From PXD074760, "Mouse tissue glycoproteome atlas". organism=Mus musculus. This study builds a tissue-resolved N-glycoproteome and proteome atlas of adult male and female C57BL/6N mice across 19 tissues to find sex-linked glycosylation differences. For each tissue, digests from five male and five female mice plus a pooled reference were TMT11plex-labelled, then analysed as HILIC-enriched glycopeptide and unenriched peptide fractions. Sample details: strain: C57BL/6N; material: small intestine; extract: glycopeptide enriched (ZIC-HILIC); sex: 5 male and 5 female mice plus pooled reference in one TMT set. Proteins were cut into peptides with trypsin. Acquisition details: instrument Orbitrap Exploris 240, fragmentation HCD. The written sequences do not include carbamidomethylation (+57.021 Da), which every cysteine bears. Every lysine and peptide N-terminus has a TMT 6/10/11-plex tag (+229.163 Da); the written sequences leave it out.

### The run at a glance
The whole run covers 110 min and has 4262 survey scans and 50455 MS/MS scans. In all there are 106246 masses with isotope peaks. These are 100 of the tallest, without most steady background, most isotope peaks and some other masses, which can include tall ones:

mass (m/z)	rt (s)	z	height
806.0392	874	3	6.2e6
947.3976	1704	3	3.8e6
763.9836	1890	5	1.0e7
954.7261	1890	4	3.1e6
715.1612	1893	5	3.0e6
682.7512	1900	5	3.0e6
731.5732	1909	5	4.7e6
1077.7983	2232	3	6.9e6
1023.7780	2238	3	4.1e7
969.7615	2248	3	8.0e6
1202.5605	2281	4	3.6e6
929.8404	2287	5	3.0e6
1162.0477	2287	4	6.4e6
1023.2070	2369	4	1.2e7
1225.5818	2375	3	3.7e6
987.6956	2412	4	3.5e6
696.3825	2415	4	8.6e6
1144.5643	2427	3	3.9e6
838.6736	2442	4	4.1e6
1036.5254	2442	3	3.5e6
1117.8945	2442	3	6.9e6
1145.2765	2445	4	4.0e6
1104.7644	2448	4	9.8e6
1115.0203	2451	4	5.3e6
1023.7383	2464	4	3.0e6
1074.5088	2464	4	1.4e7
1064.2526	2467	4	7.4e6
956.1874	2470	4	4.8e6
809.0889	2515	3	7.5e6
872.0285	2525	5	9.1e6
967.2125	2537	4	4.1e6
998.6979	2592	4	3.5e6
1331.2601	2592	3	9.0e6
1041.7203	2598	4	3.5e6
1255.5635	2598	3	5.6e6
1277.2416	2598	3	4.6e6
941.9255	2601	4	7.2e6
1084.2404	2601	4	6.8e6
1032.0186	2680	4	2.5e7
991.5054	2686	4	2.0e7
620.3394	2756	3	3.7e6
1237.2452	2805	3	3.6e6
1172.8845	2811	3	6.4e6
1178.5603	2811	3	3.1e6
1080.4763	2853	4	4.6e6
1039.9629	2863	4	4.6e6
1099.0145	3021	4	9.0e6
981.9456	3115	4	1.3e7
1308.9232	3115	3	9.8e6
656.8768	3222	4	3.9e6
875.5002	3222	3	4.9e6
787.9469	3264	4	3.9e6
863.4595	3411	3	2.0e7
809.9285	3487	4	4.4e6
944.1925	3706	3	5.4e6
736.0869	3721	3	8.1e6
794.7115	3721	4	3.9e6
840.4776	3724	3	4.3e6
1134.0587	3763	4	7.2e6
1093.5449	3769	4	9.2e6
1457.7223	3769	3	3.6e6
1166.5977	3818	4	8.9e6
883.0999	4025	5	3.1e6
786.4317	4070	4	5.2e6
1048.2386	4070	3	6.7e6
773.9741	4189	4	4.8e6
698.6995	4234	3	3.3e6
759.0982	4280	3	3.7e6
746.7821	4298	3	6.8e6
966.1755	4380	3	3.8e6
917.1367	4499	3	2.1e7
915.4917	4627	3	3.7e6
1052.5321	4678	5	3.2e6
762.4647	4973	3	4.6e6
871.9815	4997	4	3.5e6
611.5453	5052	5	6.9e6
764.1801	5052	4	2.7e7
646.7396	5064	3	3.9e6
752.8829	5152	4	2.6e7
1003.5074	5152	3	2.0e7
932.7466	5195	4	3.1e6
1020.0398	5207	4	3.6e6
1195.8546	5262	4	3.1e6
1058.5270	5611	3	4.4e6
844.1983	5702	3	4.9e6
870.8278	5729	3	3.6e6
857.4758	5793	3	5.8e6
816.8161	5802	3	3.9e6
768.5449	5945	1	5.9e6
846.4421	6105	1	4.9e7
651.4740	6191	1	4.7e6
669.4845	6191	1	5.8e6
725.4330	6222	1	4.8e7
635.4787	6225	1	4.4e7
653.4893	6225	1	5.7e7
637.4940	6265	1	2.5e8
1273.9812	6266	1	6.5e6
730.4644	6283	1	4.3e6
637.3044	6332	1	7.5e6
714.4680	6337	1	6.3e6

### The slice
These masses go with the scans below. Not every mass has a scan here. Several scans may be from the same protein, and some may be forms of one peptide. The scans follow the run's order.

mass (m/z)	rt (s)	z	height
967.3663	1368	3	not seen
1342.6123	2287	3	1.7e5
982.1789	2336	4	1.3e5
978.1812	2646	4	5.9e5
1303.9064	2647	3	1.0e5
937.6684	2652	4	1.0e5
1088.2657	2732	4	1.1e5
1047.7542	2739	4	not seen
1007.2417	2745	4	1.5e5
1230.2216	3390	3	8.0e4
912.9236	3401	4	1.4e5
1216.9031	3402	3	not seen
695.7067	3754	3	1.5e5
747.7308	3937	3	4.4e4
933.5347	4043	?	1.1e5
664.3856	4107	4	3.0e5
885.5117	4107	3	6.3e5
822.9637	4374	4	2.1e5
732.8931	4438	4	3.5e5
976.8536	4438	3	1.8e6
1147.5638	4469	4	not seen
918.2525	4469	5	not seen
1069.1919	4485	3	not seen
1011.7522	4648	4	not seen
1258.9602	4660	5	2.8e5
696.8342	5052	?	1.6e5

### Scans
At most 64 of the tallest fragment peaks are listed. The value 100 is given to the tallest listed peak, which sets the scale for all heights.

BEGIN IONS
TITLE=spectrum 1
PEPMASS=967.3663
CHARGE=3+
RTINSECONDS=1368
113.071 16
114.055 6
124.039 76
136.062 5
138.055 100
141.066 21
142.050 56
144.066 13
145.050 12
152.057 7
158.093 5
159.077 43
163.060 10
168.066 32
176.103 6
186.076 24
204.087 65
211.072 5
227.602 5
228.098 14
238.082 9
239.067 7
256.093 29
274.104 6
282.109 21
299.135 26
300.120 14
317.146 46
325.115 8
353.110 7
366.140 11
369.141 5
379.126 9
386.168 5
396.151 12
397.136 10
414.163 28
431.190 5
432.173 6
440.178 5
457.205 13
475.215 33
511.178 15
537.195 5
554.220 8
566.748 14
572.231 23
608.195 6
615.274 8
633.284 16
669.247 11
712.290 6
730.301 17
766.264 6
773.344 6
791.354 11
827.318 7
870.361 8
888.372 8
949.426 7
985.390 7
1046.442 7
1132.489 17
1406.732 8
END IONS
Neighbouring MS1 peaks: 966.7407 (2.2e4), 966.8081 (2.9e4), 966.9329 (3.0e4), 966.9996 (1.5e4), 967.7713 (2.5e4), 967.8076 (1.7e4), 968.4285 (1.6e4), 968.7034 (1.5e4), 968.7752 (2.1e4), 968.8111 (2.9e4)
Best hit: no reliable match

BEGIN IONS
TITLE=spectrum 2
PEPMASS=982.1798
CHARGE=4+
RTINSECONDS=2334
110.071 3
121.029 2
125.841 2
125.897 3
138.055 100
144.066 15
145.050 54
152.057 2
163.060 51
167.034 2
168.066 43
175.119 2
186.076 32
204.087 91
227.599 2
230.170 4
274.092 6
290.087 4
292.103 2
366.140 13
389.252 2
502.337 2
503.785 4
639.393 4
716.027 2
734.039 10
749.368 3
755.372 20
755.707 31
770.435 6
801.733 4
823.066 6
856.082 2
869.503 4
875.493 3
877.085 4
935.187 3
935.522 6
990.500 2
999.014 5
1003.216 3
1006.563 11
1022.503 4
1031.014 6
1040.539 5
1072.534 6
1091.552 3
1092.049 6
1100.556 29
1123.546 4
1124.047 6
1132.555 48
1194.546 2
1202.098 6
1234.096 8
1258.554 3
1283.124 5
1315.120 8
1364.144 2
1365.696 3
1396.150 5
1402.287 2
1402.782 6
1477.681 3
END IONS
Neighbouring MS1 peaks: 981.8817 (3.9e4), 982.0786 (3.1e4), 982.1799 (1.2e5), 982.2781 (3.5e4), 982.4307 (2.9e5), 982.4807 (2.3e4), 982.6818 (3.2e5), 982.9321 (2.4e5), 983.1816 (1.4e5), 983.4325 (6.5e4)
Best hit: YGNM(ox)TQDHVMHLLTR carrying about 1865 Da of N-glycan of unsettled composition
Confidence: 0.90
Protein: H-2 class II histocompatibility antigen gamma chain (Cd74, P04441)
Annotation: HexNAc fragment oxonium 138.055, HexNAc oxonium 204.087, Y1++ 1132.555, HexNAc-2H2O oxonium 168.066, HexNAc-H2O oxonium 186.076, Y1+++ isotope 755.707, Y1+++ 755.372, HexNAc fragment oxonium 144.066, HexHexNAc oxonium 366.140, y8+ 1006.563, Y2++ 1234.096, Y3++ 1315.120, y6+ 770.435, Y2+++ 823.066, Y0++ 1031.014, Y4++ 1396.150, y5+ 639.393, tag ion 230.170, Y3+++ 877.085, y7+ 869.503, y8++ 503.785, imm H 110.071, y12++ 749.368, y1+ 175.119, y4+ 502.337, y3+ 389.252

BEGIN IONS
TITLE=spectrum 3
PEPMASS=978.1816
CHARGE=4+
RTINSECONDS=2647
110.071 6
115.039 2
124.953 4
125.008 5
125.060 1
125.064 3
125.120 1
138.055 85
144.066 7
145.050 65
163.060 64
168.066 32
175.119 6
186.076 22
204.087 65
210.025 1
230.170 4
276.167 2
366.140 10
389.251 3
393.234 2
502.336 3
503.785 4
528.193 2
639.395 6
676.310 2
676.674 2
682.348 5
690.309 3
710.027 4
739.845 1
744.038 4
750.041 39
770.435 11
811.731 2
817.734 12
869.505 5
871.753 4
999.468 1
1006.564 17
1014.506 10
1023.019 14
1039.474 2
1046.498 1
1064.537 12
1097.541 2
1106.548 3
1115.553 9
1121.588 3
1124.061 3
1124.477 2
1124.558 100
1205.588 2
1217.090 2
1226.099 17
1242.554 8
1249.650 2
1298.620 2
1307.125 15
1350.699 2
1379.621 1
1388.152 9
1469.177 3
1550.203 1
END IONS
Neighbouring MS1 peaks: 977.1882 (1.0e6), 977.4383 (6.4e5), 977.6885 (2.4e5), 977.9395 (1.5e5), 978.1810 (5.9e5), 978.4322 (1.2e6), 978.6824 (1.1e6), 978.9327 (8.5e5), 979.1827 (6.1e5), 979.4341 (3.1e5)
Best hit: YGNMTQDHVMHLLTR, glycosylated (about 1865 Da of glycan, composition uncertain)
Confidence: 0.90
Protein: H-2 class II histocompatibility antigen gamma chain (Cd74, P04441)
Annotation: Y1++ 1124.558, HexNAc fragment oxonium 138.055, HexNAc oxonium 204.087, Y1+++ 750.041, HexNAc-2H2O oxonium 168.066, HexNAc-H2O oxonium 186.076, Y2++ 1226.099, y8+ 1006.564, Y3++ 1307.125, Y0++ 1023.019, Y2+++ 817.734, y6+ 770.435, HexHexNAc oxonium 366.140, Y4++ 1388.152, HexNAc fragment oxonium 144.066, y5+ 639.395, y1+ 175.119, imm H 110.071, y7+ 869.505, Y0+++ 682.348, tag ion 230.170, Y3+++ 871.753, y8++ 503.785, y4+ 502.336, y3+ 389.251, y9+ 1121.588, Y5++ 1469.177, b7+ 1039.474, b1+ 393.234, y2+ 276.167, y10+ 1249.650, Hex2HexNAc oxonium 528.193, y11+ 1350.699

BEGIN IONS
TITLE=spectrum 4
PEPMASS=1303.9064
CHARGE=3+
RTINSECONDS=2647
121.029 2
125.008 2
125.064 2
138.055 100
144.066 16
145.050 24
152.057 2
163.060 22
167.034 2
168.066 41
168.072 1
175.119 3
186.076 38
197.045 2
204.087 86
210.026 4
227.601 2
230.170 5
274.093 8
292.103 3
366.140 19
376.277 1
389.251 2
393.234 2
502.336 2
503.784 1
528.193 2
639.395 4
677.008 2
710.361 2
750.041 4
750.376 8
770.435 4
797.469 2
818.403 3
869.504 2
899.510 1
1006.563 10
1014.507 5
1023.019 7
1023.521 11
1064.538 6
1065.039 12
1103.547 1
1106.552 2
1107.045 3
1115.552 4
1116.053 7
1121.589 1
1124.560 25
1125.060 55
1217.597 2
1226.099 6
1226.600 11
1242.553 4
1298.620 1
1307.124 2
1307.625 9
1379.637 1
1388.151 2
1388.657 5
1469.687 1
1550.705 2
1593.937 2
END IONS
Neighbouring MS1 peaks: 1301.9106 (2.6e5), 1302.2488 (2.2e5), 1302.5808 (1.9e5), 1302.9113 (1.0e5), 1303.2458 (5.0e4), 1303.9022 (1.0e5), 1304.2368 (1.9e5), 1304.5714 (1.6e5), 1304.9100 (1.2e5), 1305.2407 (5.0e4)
Best hit: YGNMTQDHVMHLLTR with an N-glycan of about 1865 Da, composition not settled
Confidence: 0.90
Protein: H-2 class II histocompatibility antigen gamma chain (Cd74, P04441)
Annotation: HexNAc fragment oxonium 138.055, HexNAc oxonium 204.087, Y1++ isotope 1125.060, HexNAc-2H2O oxonium 168.066, HexNAc-H2O oxonium 186.076, Y1++ 1124.560, HexHexNAc oxonium 366.140, HexNAc fragment oxonium 144.066, Y2++ isotope 1226.600, Y0++ isotope 1023.521, y8+ 1006.563, Y1+++ isotope 750.376, Y0++ 1023.019, Y2++ 1226.099, tag ion 230.170, Y4++ isotope 1388.657, y6+ 770.435, Y1+++ 750.041, y5+ 639.395, y1+ 175.119, Y3++ 1307.124, Y4++ 1388.151, b1+ 393.234, y7+ 869.504, Hex2HexNAc oxonium 528.193, y3+ 389.251, y4+ 502.336, y9+ 1121.589, y8++ 503.784

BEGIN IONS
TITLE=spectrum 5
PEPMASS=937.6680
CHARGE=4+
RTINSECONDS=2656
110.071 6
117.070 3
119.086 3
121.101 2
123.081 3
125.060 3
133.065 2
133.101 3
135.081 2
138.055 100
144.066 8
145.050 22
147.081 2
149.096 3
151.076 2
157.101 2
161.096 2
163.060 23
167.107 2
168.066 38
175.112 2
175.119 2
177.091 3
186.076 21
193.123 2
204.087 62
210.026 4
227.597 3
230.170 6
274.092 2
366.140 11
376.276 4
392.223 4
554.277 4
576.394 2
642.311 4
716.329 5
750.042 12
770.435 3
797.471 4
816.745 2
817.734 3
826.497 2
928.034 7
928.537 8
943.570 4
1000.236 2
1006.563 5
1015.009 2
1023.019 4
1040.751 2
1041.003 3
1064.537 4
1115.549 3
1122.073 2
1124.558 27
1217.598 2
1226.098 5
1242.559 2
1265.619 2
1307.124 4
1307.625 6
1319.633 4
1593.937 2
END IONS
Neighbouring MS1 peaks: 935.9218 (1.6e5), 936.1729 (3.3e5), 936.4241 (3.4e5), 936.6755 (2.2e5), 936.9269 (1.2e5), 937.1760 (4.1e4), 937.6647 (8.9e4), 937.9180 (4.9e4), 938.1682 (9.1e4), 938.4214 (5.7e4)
Best hit: YGNMTQDHVMHLLTR plus an N-glycan near 1703 Da; its composition is open
Confidence: 0.90
Protein: H-2 class II histocompatibility antigen gamma chain (Cd74, P04441)
Annotation: HexNAc fragment oxonium 138.055, HexNAc oxonium 204.087, HexNAc-2H2O oxonium 168.066, Y1++ 1124.558, HexNAc-H2O oxonium 186.076, Y1+++ 750.042, HexHexNAc oxonium 366.140, HexNAc fragment oxonium 144.066, Y3++ isotope 1307.625, imm H 110.071, tag ion 230.170, Y2++ 1226.098, y8+ 1006.563, Y0++ 1023.019, Y3++ 1307.124, Y2+++ 817.734, y6+ 770.435, y1+ 175.119

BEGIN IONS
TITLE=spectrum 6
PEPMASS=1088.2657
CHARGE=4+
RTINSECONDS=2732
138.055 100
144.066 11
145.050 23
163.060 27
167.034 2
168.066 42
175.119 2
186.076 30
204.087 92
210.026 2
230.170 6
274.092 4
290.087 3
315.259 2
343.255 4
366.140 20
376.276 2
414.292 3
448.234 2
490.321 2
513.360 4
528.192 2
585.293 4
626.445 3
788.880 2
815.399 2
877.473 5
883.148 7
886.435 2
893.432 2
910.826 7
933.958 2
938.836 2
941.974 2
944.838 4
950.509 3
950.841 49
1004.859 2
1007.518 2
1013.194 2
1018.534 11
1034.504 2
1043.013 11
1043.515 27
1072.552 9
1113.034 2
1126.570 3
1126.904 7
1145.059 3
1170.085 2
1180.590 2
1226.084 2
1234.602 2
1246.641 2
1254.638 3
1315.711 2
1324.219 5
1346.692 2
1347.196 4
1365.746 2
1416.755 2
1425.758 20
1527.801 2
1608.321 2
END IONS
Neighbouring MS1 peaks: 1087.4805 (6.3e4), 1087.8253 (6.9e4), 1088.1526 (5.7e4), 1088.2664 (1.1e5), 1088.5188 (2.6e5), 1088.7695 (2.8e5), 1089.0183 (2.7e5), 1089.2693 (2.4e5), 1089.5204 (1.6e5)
Best hit: IAVISGCKNTTSAAMVHCLR plus an N-glycan near 1703 Da; its composition is open
Confidence: 0.90
Protein: Carboxylesterase 1E (Ces1e, Q64176)
Annotation: HexNAc fragment oxonium 138.055, HexNAc oxonium 204.087, Y1+++ 950.841, HexNAc-2H2O oxonium 168.066, HexNAc-H2O oxonium 186.076, HexHexNAc oxonium 366.140, Y1++ 1425.758, HexNAc fragment oxonium 144.066, Y2+++ 1018.534, Y3+++ 1072.552, Y4+++ isotope 1126.904, Y0+++ 883.148, tag ion 230.170, Y0++ 1324.219, b1+ 343.255, b3+ 513.360, y4+ 585.293, b2+ 414.292, b4+ 626.445, Y4+++ 1126.570, Y5+++ 1180.590, Hex2HexNAc oxonium 528.192, y1+ 175.119, y6+ 815.399, y7+ 886.435, y3+ 448.234, a1+ 315.259, Y3++ 1608.321

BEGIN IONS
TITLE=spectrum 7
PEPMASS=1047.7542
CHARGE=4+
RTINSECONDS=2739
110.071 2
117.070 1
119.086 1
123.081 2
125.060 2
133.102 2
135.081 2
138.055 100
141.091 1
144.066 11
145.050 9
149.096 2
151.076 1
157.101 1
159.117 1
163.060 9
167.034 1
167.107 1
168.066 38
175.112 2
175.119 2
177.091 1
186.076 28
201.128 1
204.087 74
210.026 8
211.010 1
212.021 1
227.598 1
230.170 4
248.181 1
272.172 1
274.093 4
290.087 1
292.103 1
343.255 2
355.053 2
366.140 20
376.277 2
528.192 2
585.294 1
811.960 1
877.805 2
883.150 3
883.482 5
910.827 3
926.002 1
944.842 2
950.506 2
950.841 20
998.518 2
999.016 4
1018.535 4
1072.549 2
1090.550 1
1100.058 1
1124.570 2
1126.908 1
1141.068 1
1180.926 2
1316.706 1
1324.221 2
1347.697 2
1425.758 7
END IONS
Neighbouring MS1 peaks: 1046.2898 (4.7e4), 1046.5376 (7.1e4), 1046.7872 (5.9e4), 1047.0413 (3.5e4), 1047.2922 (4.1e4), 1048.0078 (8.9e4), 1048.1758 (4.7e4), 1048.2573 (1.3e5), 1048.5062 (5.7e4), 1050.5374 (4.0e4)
Best hit: no peptide assigned

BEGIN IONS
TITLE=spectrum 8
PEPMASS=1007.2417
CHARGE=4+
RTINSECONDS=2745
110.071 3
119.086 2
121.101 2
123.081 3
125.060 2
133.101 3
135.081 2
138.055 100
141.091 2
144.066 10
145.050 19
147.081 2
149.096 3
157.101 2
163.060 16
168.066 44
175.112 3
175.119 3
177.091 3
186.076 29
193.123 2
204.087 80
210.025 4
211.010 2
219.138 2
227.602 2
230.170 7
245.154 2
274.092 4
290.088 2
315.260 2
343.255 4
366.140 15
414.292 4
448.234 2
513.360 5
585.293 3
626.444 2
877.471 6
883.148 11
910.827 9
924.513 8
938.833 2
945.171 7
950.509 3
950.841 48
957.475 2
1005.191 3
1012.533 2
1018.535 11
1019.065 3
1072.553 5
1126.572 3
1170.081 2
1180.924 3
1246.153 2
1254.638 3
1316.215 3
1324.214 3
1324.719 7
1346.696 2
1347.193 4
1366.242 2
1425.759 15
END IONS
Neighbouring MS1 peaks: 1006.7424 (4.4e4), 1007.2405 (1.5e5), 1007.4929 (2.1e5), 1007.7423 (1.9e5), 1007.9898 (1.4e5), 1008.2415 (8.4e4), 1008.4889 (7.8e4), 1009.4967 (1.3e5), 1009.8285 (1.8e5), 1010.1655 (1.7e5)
Best hit: IAVISGCKNTTSAAMVHCLR plus an N-glycan near 1379 Da; its composition is open
Confidence: 0.90
Protein: Carboxylesterase 1E (Ces1e, Q64176)
Annotation: HexNAc fragment oxonium 138.055, HexNAc oxonium 204.087, Y1+++ 950.841, HexNAc-2H2O oxonium 168.066, HexNAc-H2O oxonium 186.076, HexHexNAc oxonium 366.140, Y1++ 1425.759, Y2+++ 1018.535, Y0+++ 883.148, HexNAc fragment oxonium 144.066, tag ion 230.170, Y0++ isotope 1324.719, b3+ 513.360, Y3+++ 1072.553, b1+ 343.255, b2+ 414.292, Y0++ 1324.214, y1+ 175.119, y4+ 585.293, Y4+++ 1126.572, imm H 110.071, a1+ 315.260, y8+ 957.475, y3+ 448.234, b4+ 626.444

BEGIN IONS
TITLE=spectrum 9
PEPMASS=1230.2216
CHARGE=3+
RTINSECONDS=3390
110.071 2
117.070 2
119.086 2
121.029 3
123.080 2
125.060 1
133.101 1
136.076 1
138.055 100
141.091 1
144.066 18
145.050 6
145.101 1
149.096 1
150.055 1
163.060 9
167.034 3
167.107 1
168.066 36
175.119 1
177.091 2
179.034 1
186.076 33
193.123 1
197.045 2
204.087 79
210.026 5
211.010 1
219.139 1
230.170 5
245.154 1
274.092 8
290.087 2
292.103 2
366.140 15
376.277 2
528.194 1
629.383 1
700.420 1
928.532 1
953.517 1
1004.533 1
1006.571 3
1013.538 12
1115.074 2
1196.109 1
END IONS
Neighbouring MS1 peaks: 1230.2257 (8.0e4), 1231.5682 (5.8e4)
Best hit: ATNLALDAVFNSTTR with an N-glycan of about 1865 Da, composition not settled, taking the precursor as the M+1 isotope peak
Confidence: 0.90
Protein: Sucrase-isomaltase, intestinal (Mgam2-ps, A0A571BDS5)
Annotation: HexNAc fragment oxonium 138.055, HexNAc oxonium 204.087, HexNAc-2H2O oxonium 168.066, HexNAc-H2O oxonium 186.076, HexNAc fragment oxonium 144.066, HexHexNAc oxonium 366.140, Y1++ 1013.538, tag ion 230.170, Y2++ 1115.074, b5+ 700.420, Y3++ 1196.109, b7+ 928.532, Hex2HexNAc oxonium 528.194, y1+ 175.119, b4+ 629.383

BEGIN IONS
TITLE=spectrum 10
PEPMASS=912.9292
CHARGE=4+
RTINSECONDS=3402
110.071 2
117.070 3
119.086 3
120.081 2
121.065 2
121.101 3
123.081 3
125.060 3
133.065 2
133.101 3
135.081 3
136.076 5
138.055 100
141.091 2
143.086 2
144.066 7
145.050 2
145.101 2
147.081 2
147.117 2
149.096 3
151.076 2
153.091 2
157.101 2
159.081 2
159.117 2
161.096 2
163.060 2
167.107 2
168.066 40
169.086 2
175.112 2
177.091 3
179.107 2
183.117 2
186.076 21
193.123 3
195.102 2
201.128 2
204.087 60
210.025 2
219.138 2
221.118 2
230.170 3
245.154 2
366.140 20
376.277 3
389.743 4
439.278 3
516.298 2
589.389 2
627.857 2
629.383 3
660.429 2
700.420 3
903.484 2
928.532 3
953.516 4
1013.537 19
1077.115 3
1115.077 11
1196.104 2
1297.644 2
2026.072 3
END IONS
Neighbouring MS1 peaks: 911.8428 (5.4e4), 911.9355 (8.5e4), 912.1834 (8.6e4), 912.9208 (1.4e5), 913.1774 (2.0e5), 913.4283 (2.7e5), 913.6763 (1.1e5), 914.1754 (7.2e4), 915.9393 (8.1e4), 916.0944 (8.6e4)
Best hit: ATNLALDAVFNSTTR plus an N-glycan near 1826 Da; its composition is open
Confidence: 0.90
Protein: Sucrase-isomaltase, intestinal (Mgam2-ps, A0A571BDS5)
Annotation: HexNAc fragment oxonium 138.055, HexNAc oxonium 204.087, HexNAc-2H2O oxonium 168.066, HexNAc-H2O oxonium 186.076, HexHexNAc oxonium 366.140, Y1++ 1013.537, Y2++ 1115.077, HexNAc fragment oxonium 144.066, b7+ 928.532, tag ion 230.170, Y1+ 2026.072, b4+ 629.383, b5+ 700.420, imm F 120.081, Y3++ 1196.104, b3+ 516.298

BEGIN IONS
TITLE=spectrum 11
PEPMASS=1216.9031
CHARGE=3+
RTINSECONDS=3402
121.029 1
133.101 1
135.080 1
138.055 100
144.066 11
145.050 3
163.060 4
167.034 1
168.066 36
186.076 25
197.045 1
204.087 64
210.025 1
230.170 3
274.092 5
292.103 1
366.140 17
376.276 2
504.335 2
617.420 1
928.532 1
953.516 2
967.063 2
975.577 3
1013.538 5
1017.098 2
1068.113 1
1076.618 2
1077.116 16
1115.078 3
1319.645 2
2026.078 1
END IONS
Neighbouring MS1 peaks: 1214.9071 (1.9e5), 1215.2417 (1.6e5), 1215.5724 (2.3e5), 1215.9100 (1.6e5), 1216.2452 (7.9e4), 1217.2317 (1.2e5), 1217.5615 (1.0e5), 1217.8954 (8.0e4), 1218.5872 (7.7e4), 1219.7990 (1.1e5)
Best hit: no peptide assigned

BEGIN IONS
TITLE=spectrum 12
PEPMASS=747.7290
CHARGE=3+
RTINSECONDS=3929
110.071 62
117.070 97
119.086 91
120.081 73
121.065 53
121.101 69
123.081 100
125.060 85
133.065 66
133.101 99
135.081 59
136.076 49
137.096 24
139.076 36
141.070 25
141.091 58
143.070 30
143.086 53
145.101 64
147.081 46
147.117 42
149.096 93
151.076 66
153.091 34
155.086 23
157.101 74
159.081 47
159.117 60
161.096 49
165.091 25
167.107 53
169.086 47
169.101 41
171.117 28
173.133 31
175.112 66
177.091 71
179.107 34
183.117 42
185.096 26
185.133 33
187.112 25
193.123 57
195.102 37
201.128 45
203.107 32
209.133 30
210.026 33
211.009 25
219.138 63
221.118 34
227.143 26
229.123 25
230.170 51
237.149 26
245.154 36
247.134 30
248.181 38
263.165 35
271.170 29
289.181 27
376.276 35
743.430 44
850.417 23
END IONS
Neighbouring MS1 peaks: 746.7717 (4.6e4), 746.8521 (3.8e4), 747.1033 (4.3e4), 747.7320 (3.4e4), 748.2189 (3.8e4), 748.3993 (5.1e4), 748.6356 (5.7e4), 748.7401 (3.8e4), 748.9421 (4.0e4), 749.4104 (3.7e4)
Best hit: ELQGYESTDFVGYFK
Confidence: 0.60
Lower-ranked matches: something else, probability 0.40
Protein: Scinderin (Scin, Q60604), if the peptide is right
Annotation: imm F 120.081, tag ion 230.170, imm Y 136.076, y4+ 743.430, y1+ 376.276

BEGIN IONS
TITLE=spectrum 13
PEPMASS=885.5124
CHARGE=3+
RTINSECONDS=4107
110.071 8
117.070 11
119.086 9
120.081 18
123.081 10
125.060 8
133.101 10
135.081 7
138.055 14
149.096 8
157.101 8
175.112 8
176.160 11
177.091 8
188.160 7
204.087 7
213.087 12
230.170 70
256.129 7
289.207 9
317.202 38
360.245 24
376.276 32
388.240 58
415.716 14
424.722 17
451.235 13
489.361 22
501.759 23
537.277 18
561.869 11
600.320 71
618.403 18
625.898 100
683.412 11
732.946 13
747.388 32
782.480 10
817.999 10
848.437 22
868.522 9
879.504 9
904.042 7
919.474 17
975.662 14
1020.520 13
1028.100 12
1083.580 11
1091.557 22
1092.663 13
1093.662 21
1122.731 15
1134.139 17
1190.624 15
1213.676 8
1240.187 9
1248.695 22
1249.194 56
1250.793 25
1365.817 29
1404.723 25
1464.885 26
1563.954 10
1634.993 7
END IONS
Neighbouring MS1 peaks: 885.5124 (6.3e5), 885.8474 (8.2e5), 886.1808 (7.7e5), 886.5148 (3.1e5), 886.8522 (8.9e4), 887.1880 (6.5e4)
Best hit: SAPDFTATAVVDGAFKEIK
Confidence: 0.99
Protein: Peroxiredoxin-2 (Prdx2, Q61171)
Annotation: y7++ 625.898, b4+ 600.320, tag ion 230.170, b2+ 388.240, b1+ 317.202, y1+ 376.276, b5+ 747.388, y8+ 1365.817, y9+ 1464.885, y7+ 1250.793, b12+ 1404.723, a2+ 360.245, b6+ 848.437, y2+ 489.361, b9+ 1091.557, y3+ 618.403, imm F 120.081, b7+ 919.474, y17++ 1134.139, b10+ 1190.624, y5+ 1122.731, y4+ 975.662, y9++ 732.946, b8+ 1020.520, internal PD 213.087, y15++ 1028.100, y8++ 683.412, y5++ 561.869, b17++ 1083.580, y10++ 782.480, y10+ 1563.954, y11++ 817.999, a1+ 289.207, precursor-H2O+++ 879.504, y12++ 868.522, y11+ 1634.993, y13++ 904.042

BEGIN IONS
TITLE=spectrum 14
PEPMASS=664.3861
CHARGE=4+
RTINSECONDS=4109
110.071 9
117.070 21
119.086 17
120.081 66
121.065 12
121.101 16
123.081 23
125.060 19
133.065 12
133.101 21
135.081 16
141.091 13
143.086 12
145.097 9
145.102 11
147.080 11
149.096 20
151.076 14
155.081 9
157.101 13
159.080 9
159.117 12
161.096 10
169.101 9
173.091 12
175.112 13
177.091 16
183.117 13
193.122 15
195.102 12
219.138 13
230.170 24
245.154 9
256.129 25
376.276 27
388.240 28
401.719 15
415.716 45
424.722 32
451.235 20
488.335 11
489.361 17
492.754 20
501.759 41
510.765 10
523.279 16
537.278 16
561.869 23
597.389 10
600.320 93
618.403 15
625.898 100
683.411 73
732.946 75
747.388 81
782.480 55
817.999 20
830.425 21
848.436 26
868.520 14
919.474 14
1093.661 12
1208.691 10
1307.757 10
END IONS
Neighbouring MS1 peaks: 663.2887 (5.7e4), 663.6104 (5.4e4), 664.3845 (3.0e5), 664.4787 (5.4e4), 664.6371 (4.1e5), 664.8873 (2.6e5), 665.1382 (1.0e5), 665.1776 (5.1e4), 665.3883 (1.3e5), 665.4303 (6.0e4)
Same neutral mass as scan 13, in a different charge state and at about the same time. Recurring here: scan 13's y3+, y5++, y7++, y8++, y9++, y10++, y11++ and y12++.
Best hit: SAPDFTATAVVDGAFKEIK
Confidence: 0.99
Protein: Peroxiredoxin-2 (Prdx2, Q61171)
Annotation: y7++ 625.898, b4+ 600.320, b5+ 747.388, y9++ 732.946, y8++ 683.411, imm F 120.081, y10++ 782.480, b2+ 388.240, y1+ 376.276, b6+ 848.436, tag ion 230.170, y5++ 561.869, b6-H2O+ 830.425, y11++ 817.999, y2+ 489.361, y3+ 618.403, y12++ 868.520, b7+ 919.474, internal TA 173.091, y4++ 488.335, y6++ 597.389, internal TA-CO 145.097, internal TA-H2O 155.081

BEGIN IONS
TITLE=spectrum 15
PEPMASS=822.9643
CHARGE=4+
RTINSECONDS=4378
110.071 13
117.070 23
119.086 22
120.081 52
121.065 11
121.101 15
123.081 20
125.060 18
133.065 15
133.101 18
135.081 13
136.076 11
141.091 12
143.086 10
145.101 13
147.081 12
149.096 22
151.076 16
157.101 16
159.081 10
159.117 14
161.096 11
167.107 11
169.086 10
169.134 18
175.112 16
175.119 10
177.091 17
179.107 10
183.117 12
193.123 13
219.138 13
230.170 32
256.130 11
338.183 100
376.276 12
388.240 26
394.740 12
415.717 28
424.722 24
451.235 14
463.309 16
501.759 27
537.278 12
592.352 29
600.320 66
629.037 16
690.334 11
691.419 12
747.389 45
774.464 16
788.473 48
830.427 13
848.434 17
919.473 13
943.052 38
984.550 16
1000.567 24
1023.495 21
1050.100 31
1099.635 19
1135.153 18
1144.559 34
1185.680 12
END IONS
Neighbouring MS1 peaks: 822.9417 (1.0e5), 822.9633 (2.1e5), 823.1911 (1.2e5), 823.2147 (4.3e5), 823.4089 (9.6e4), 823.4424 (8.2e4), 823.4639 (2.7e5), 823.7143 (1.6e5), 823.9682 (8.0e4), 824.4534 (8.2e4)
Compared with scan 13, this peptide measures about 634.31 Da heavier. Shared peaks include scan 13's b2+, b4+, b5+, b6+ and b7+. Shifted by that mass, divided by the ion's charge: scan 13's y7++ to 943.052 (y12++ here), y8++ to 1000.567 (y13++ here), y9++ to 1050.100 (y14++ here), y10++ to 1099.635 (y15++ here), y11++ to 1135.153 (y16++ here).
Best hit: SAPDFTATAVVDGAFKEIKLSDYR
Confidence: 0.99
Protein: Peroxiredoxin-2 (Prdx2, Q61171)
Annotation: y2+ 338.183, b4+ 600.320, imm F 120.081, b5+ 747.389, y12++ 943.052, tag ion 230.170, y14++ 1050.100, b2+ 388.240, y13++ 1000.567, y15++ 1099.635, y16++ 1135.153, b6+ 848.434, y12+++ 629.037, b22+++ 984.550, b6-H2O+ 830.427, b7+ 919.473, y17++ 1185.680, imm Y 136.076, y1+ 175.119

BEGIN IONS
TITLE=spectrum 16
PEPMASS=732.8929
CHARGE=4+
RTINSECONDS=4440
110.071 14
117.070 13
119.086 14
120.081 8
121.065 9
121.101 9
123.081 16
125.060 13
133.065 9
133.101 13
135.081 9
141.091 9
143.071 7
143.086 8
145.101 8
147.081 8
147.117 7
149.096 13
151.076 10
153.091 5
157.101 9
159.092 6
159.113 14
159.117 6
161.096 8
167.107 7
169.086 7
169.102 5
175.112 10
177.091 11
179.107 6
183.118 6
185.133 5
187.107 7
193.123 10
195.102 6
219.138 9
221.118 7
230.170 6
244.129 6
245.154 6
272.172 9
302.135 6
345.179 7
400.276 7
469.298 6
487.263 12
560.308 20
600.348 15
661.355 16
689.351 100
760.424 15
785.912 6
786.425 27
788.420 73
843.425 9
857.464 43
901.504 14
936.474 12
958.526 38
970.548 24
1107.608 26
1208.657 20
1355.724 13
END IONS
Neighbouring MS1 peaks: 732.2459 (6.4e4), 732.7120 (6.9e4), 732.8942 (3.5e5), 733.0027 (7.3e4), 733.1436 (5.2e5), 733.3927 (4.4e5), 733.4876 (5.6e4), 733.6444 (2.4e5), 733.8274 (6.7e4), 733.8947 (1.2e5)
Best hit: LGCEVLGVSVDSQFTHLAWINTPR
Confidence: 0.99
Protein: Peroxiredoxin-2 (Prdx2, Q61171)
Annotation: b4+ 689.351, b5+ 788.420, y7+ 857.464, b7+ 958.526, y6+ 786.425, y9+ 1107.608, y8+ 970.548, b3+ 560.308, y10+ 1208.657, a4+ 661.355, y5+ 600.348, a5+ 760.424, b6+ 901.504, imm H 110.071, internal VS-CO 159.113, y11+ 1355.724, y4+ 487.263, y16++ 936.474, y2+ 272.172, y14++ 843.425, imm F 120.081, b2+ 400.276, internal VS 187.107, tag ion 230.170, y13++ 785.912, imm W 159.092, internal SVD 302.135, internal GVS 244.129

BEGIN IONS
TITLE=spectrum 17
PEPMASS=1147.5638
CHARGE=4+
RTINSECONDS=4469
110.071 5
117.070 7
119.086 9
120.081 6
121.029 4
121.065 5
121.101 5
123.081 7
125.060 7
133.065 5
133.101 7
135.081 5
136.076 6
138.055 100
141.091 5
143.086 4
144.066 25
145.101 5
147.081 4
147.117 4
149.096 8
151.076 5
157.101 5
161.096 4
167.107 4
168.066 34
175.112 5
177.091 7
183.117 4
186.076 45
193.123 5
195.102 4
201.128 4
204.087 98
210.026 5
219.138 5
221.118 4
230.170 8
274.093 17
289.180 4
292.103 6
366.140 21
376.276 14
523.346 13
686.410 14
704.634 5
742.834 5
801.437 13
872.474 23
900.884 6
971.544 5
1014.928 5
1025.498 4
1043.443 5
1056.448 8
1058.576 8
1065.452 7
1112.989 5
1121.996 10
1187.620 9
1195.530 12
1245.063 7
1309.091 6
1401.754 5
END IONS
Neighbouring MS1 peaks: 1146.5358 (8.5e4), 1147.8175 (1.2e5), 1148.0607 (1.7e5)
Best hit: DQGSRHDSEQDNSDNNTIFVQGLGENVTIESVADYFK
Confidence: 0.99
Protein: RNA-binding protein FUS (Fus, P56959)
Annotation: y5+ 872.474, y3+ 686.410, y1+ 376.276, y4+ 801.437, y2+ 523.346, b19++ 1195.530, b18++ 1121.996, y8+ 1187.620, y7+ 1058.576, tag ion 230.170, b17-H2O++ 1056.448, b20++ 1245.063, b17++ 1065.452, b14++ 900.884, imm F 120.081, b21++ 1309.091, imm Y 136.076, y10+ 1401.754, b16++ 1014.928, b11++ 742.834, imm H 110.071, b18-H2O++ 1112.989, y6+ 971.544, b7+ 1025.498

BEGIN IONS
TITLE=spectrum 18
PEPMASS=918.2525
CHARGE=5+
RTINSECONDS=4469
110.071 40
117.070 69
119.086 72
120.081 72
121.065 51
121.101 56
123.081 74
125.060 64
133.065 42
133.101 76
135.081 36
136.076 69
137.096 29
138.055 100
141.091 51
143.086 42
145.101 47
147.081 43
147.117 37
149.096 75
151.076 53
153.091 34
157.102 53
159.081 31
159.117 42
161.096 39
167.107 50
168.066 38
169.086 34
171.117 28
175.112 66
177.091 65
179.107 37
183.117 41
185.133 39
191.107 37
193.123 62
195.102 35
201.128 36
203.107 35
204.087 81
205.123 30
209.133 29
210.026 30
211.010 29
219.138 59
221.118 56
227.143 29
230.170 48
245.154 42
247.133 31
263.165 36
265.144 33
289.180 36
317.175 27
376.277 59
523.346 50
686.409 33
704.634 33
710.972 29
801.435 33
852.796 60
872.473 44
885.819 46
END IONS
The same neutral mass as scan 17, at another charge and at about the same time. Shared peaks include scan 17's y1+, y2+, y3+, y4+ and y5+.
Best hit: DQGSRHDSEQDNSDNNTIFVQGLGENVTIESVADYFK
Confidence: 0.60
Lower-ranked matches: something else, probability 0.40
Protein: RNA-binding protein FUS (Fus, P56959), if the peptide is right
Annotation: imm F 120.081, imm Y 136.076, y1+ 376.277, y2+ 523.346, tag ion 230.170, y5+ 872.473, imm H 110.071, y3+ 686.409, y4+ 801.435

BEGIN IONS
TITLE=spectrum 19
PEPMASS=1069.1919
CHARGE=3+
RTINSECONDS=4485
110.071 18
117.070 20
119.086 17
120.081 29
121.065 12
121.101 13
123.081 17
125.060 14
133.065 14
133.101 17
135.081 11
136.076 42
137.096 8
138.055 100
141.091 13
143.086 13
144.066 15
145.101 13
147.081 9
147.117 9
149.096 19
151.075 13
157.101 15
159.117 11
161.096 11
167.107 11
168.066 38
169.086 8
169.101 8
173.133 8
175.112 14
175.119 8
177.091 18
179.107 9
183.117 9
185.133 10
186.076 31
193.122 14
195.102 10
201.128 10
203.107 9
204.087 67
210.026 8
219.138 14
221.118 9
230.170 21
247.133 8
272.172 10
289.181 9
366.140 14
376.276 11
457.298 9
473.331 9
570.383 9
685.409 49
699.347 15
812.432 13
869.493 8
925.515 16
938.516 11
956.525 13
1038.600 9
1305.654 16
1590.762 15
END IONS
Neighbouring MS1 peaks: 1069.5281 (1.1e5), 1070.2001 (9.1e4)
Best hit: VQIDPSSYGEFYGGDCYIILYTYPR
Confidence: 0.99
Protein: Scinderin (Scin, Q60604)
Annotation: b4+ 685.409, imm Y 136.076, imm F 120.081, tag ion 230.170, b10+ 1305.654, y7+ 925.515, y5+ 699.347, y13+ 1590.762, b7+ 956.525, y6+ 812.432, b7-H2O+ 938.516, y2+ 272.172, b2+ 457.298, b3+ 570.383, y8+ 1038.600, y1+ 175.119, b6+ 869.493

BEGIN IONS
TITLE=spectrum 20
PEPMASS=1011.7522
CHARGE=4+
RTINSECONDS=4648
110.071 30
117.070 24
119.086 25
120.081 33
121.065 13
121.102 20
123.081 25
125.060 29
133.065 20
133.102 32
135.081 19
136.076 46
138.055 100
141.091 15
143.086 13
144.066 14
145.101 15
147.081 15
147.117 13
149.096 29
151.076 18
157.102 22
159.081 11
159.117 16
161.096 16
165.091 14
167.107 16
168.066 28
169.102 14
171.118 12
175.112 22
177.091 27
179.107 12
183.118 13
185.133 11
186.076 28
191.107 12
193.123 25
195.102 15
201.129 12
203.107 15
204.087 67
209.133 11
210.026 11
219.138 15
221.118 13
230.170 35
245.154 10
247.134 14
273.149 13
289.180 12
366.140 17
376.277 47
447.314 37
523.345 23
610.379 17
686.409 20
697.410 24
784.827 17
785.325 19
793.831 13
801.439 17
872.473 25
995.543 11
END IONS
Relative to scan 17, the neutral mass is about 543.25 Da lighter. Shared peaks include scan 17's y1+, y2+, y3+, y4+ and y5+. Moved by the same mass, divided by the ion's charge: that scan's b17++ to 793.831 (b12++ here).
Best hit: HDSEQDNSDNNTIFVQGLGENVTIESVADYFK
Confidence: 0.60
Lower-ranked matches: something else, probability 0.40
Protein: RNA-binding protein FUS (Fus, P56959), if the peptide is right
Annotation: y1+ 376.277, imm Y 136.076, tag ion 230.170, imm F 120.081, imm H 110.071, y5+ 872.473, y2+ 523.345, y3+ 686.409, b12-NH3++ 785.325, y4+ 801.439, b12-H2O++ 784.827, b12++ 793.831

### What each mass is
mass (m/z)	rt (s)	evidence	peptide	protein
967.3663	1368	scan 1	unknown	-
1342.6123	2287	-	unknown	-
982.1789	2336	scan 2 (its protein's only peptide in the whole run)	YGNM(ox)TQDHVMHLLTR carrying about 1865 Da of N-glycan of unsettled composition	Cd74 (rests on one peptide)
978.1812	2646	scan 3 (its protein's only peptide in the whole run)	YGNMTQDHVMHLLTR plus an N-glycan near 1865 Da; its composition is open	Cd74 (rests on one peptide)
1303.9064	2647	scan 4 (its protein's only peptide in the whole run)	YGNMTQDHVMHLLTR plus an N-glycan near 1865 Da; its composition is open	Cd74 (rests on one peptide)
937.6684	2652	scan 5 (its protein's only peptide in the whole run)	YGNMTQDHVMHLLTR, glycosylated (about 1703 Da of glycan, composition uncertain)	Cd74 (rests on one peptide)
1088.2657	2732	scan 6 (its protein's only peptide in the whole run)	IAVISGCKNTTSAAMVHCLR plus an N-glycan near 1703 Da; its composition is open	Ces1e (rests on one peptide)
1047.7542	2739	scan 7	unknown	-
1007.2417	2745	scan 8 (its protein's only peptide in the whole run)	IAVISGCKNTTSAAMVHCLR, glycosylated (about 1379 Da of glycan, composition uncertain)	Ces1e (rests on one peptide)
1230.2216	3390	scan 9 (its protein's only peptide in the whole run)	ATNLALDAVFNSTTR, glycosylated (about 1865 Da of glycan, composition uncertain), taking the precursor as the M+1 isotope peak	Mgam2-ps (rests on one peptide)
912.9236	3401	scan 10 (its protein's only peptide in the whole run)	ATNLALDAVFNSTTR plus an N-glycan near 1826 Da; its composition is open	Mgam2-ps (rests on one peptide)
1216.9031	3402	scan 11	unknown	-
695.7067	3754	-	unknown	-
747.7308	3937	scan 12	ELQGYESTDFVGYFK (uncertain)	Scin, if the peptide is right
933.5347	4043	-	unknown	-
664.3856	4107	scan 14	SAPDFTATAVVDGAFKEIK	Prdx2
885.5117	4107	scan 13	SAPDFTATAVVDGAFKEIK	Prdx2
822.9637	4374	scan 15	SAPDFTATAVVDGAFKEIKLSDYR	Prdx2
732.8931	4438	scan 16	LGCEVLGVSVDSQFTHLAWINTPR	Prdx2
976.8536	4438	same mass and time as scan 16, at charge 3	LGCEVLGVSVDSQFTHLAWINTPR	Prdx2
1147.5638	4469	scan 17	DQGSRHDSEQDNSDNNTIFVQGLGENVTIESVADYFK	Fus
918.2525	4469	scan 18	DQGSRHDSEQDNSDNNTIFVQGLGENVTIESVADYFK (uncertain)	Fus, if the peptide is right
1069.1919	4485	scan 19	VQIDPSSYGEFYGGDCYIILYTYPR	Scin
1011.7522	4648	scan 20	HDSEQDNSDNNTIFVQGLGENVTIESVADYFK (uncertain)	Fus, if the peptide is right
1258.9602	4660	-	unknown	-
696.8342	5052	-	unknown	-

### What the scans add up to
- Scans 13, 14, 15 and 16: 3 peptides of Peroxiredoxin-2 (Prdx2, Q61171). These scans cover residues 11-34 and 68-91 of its 198 residues.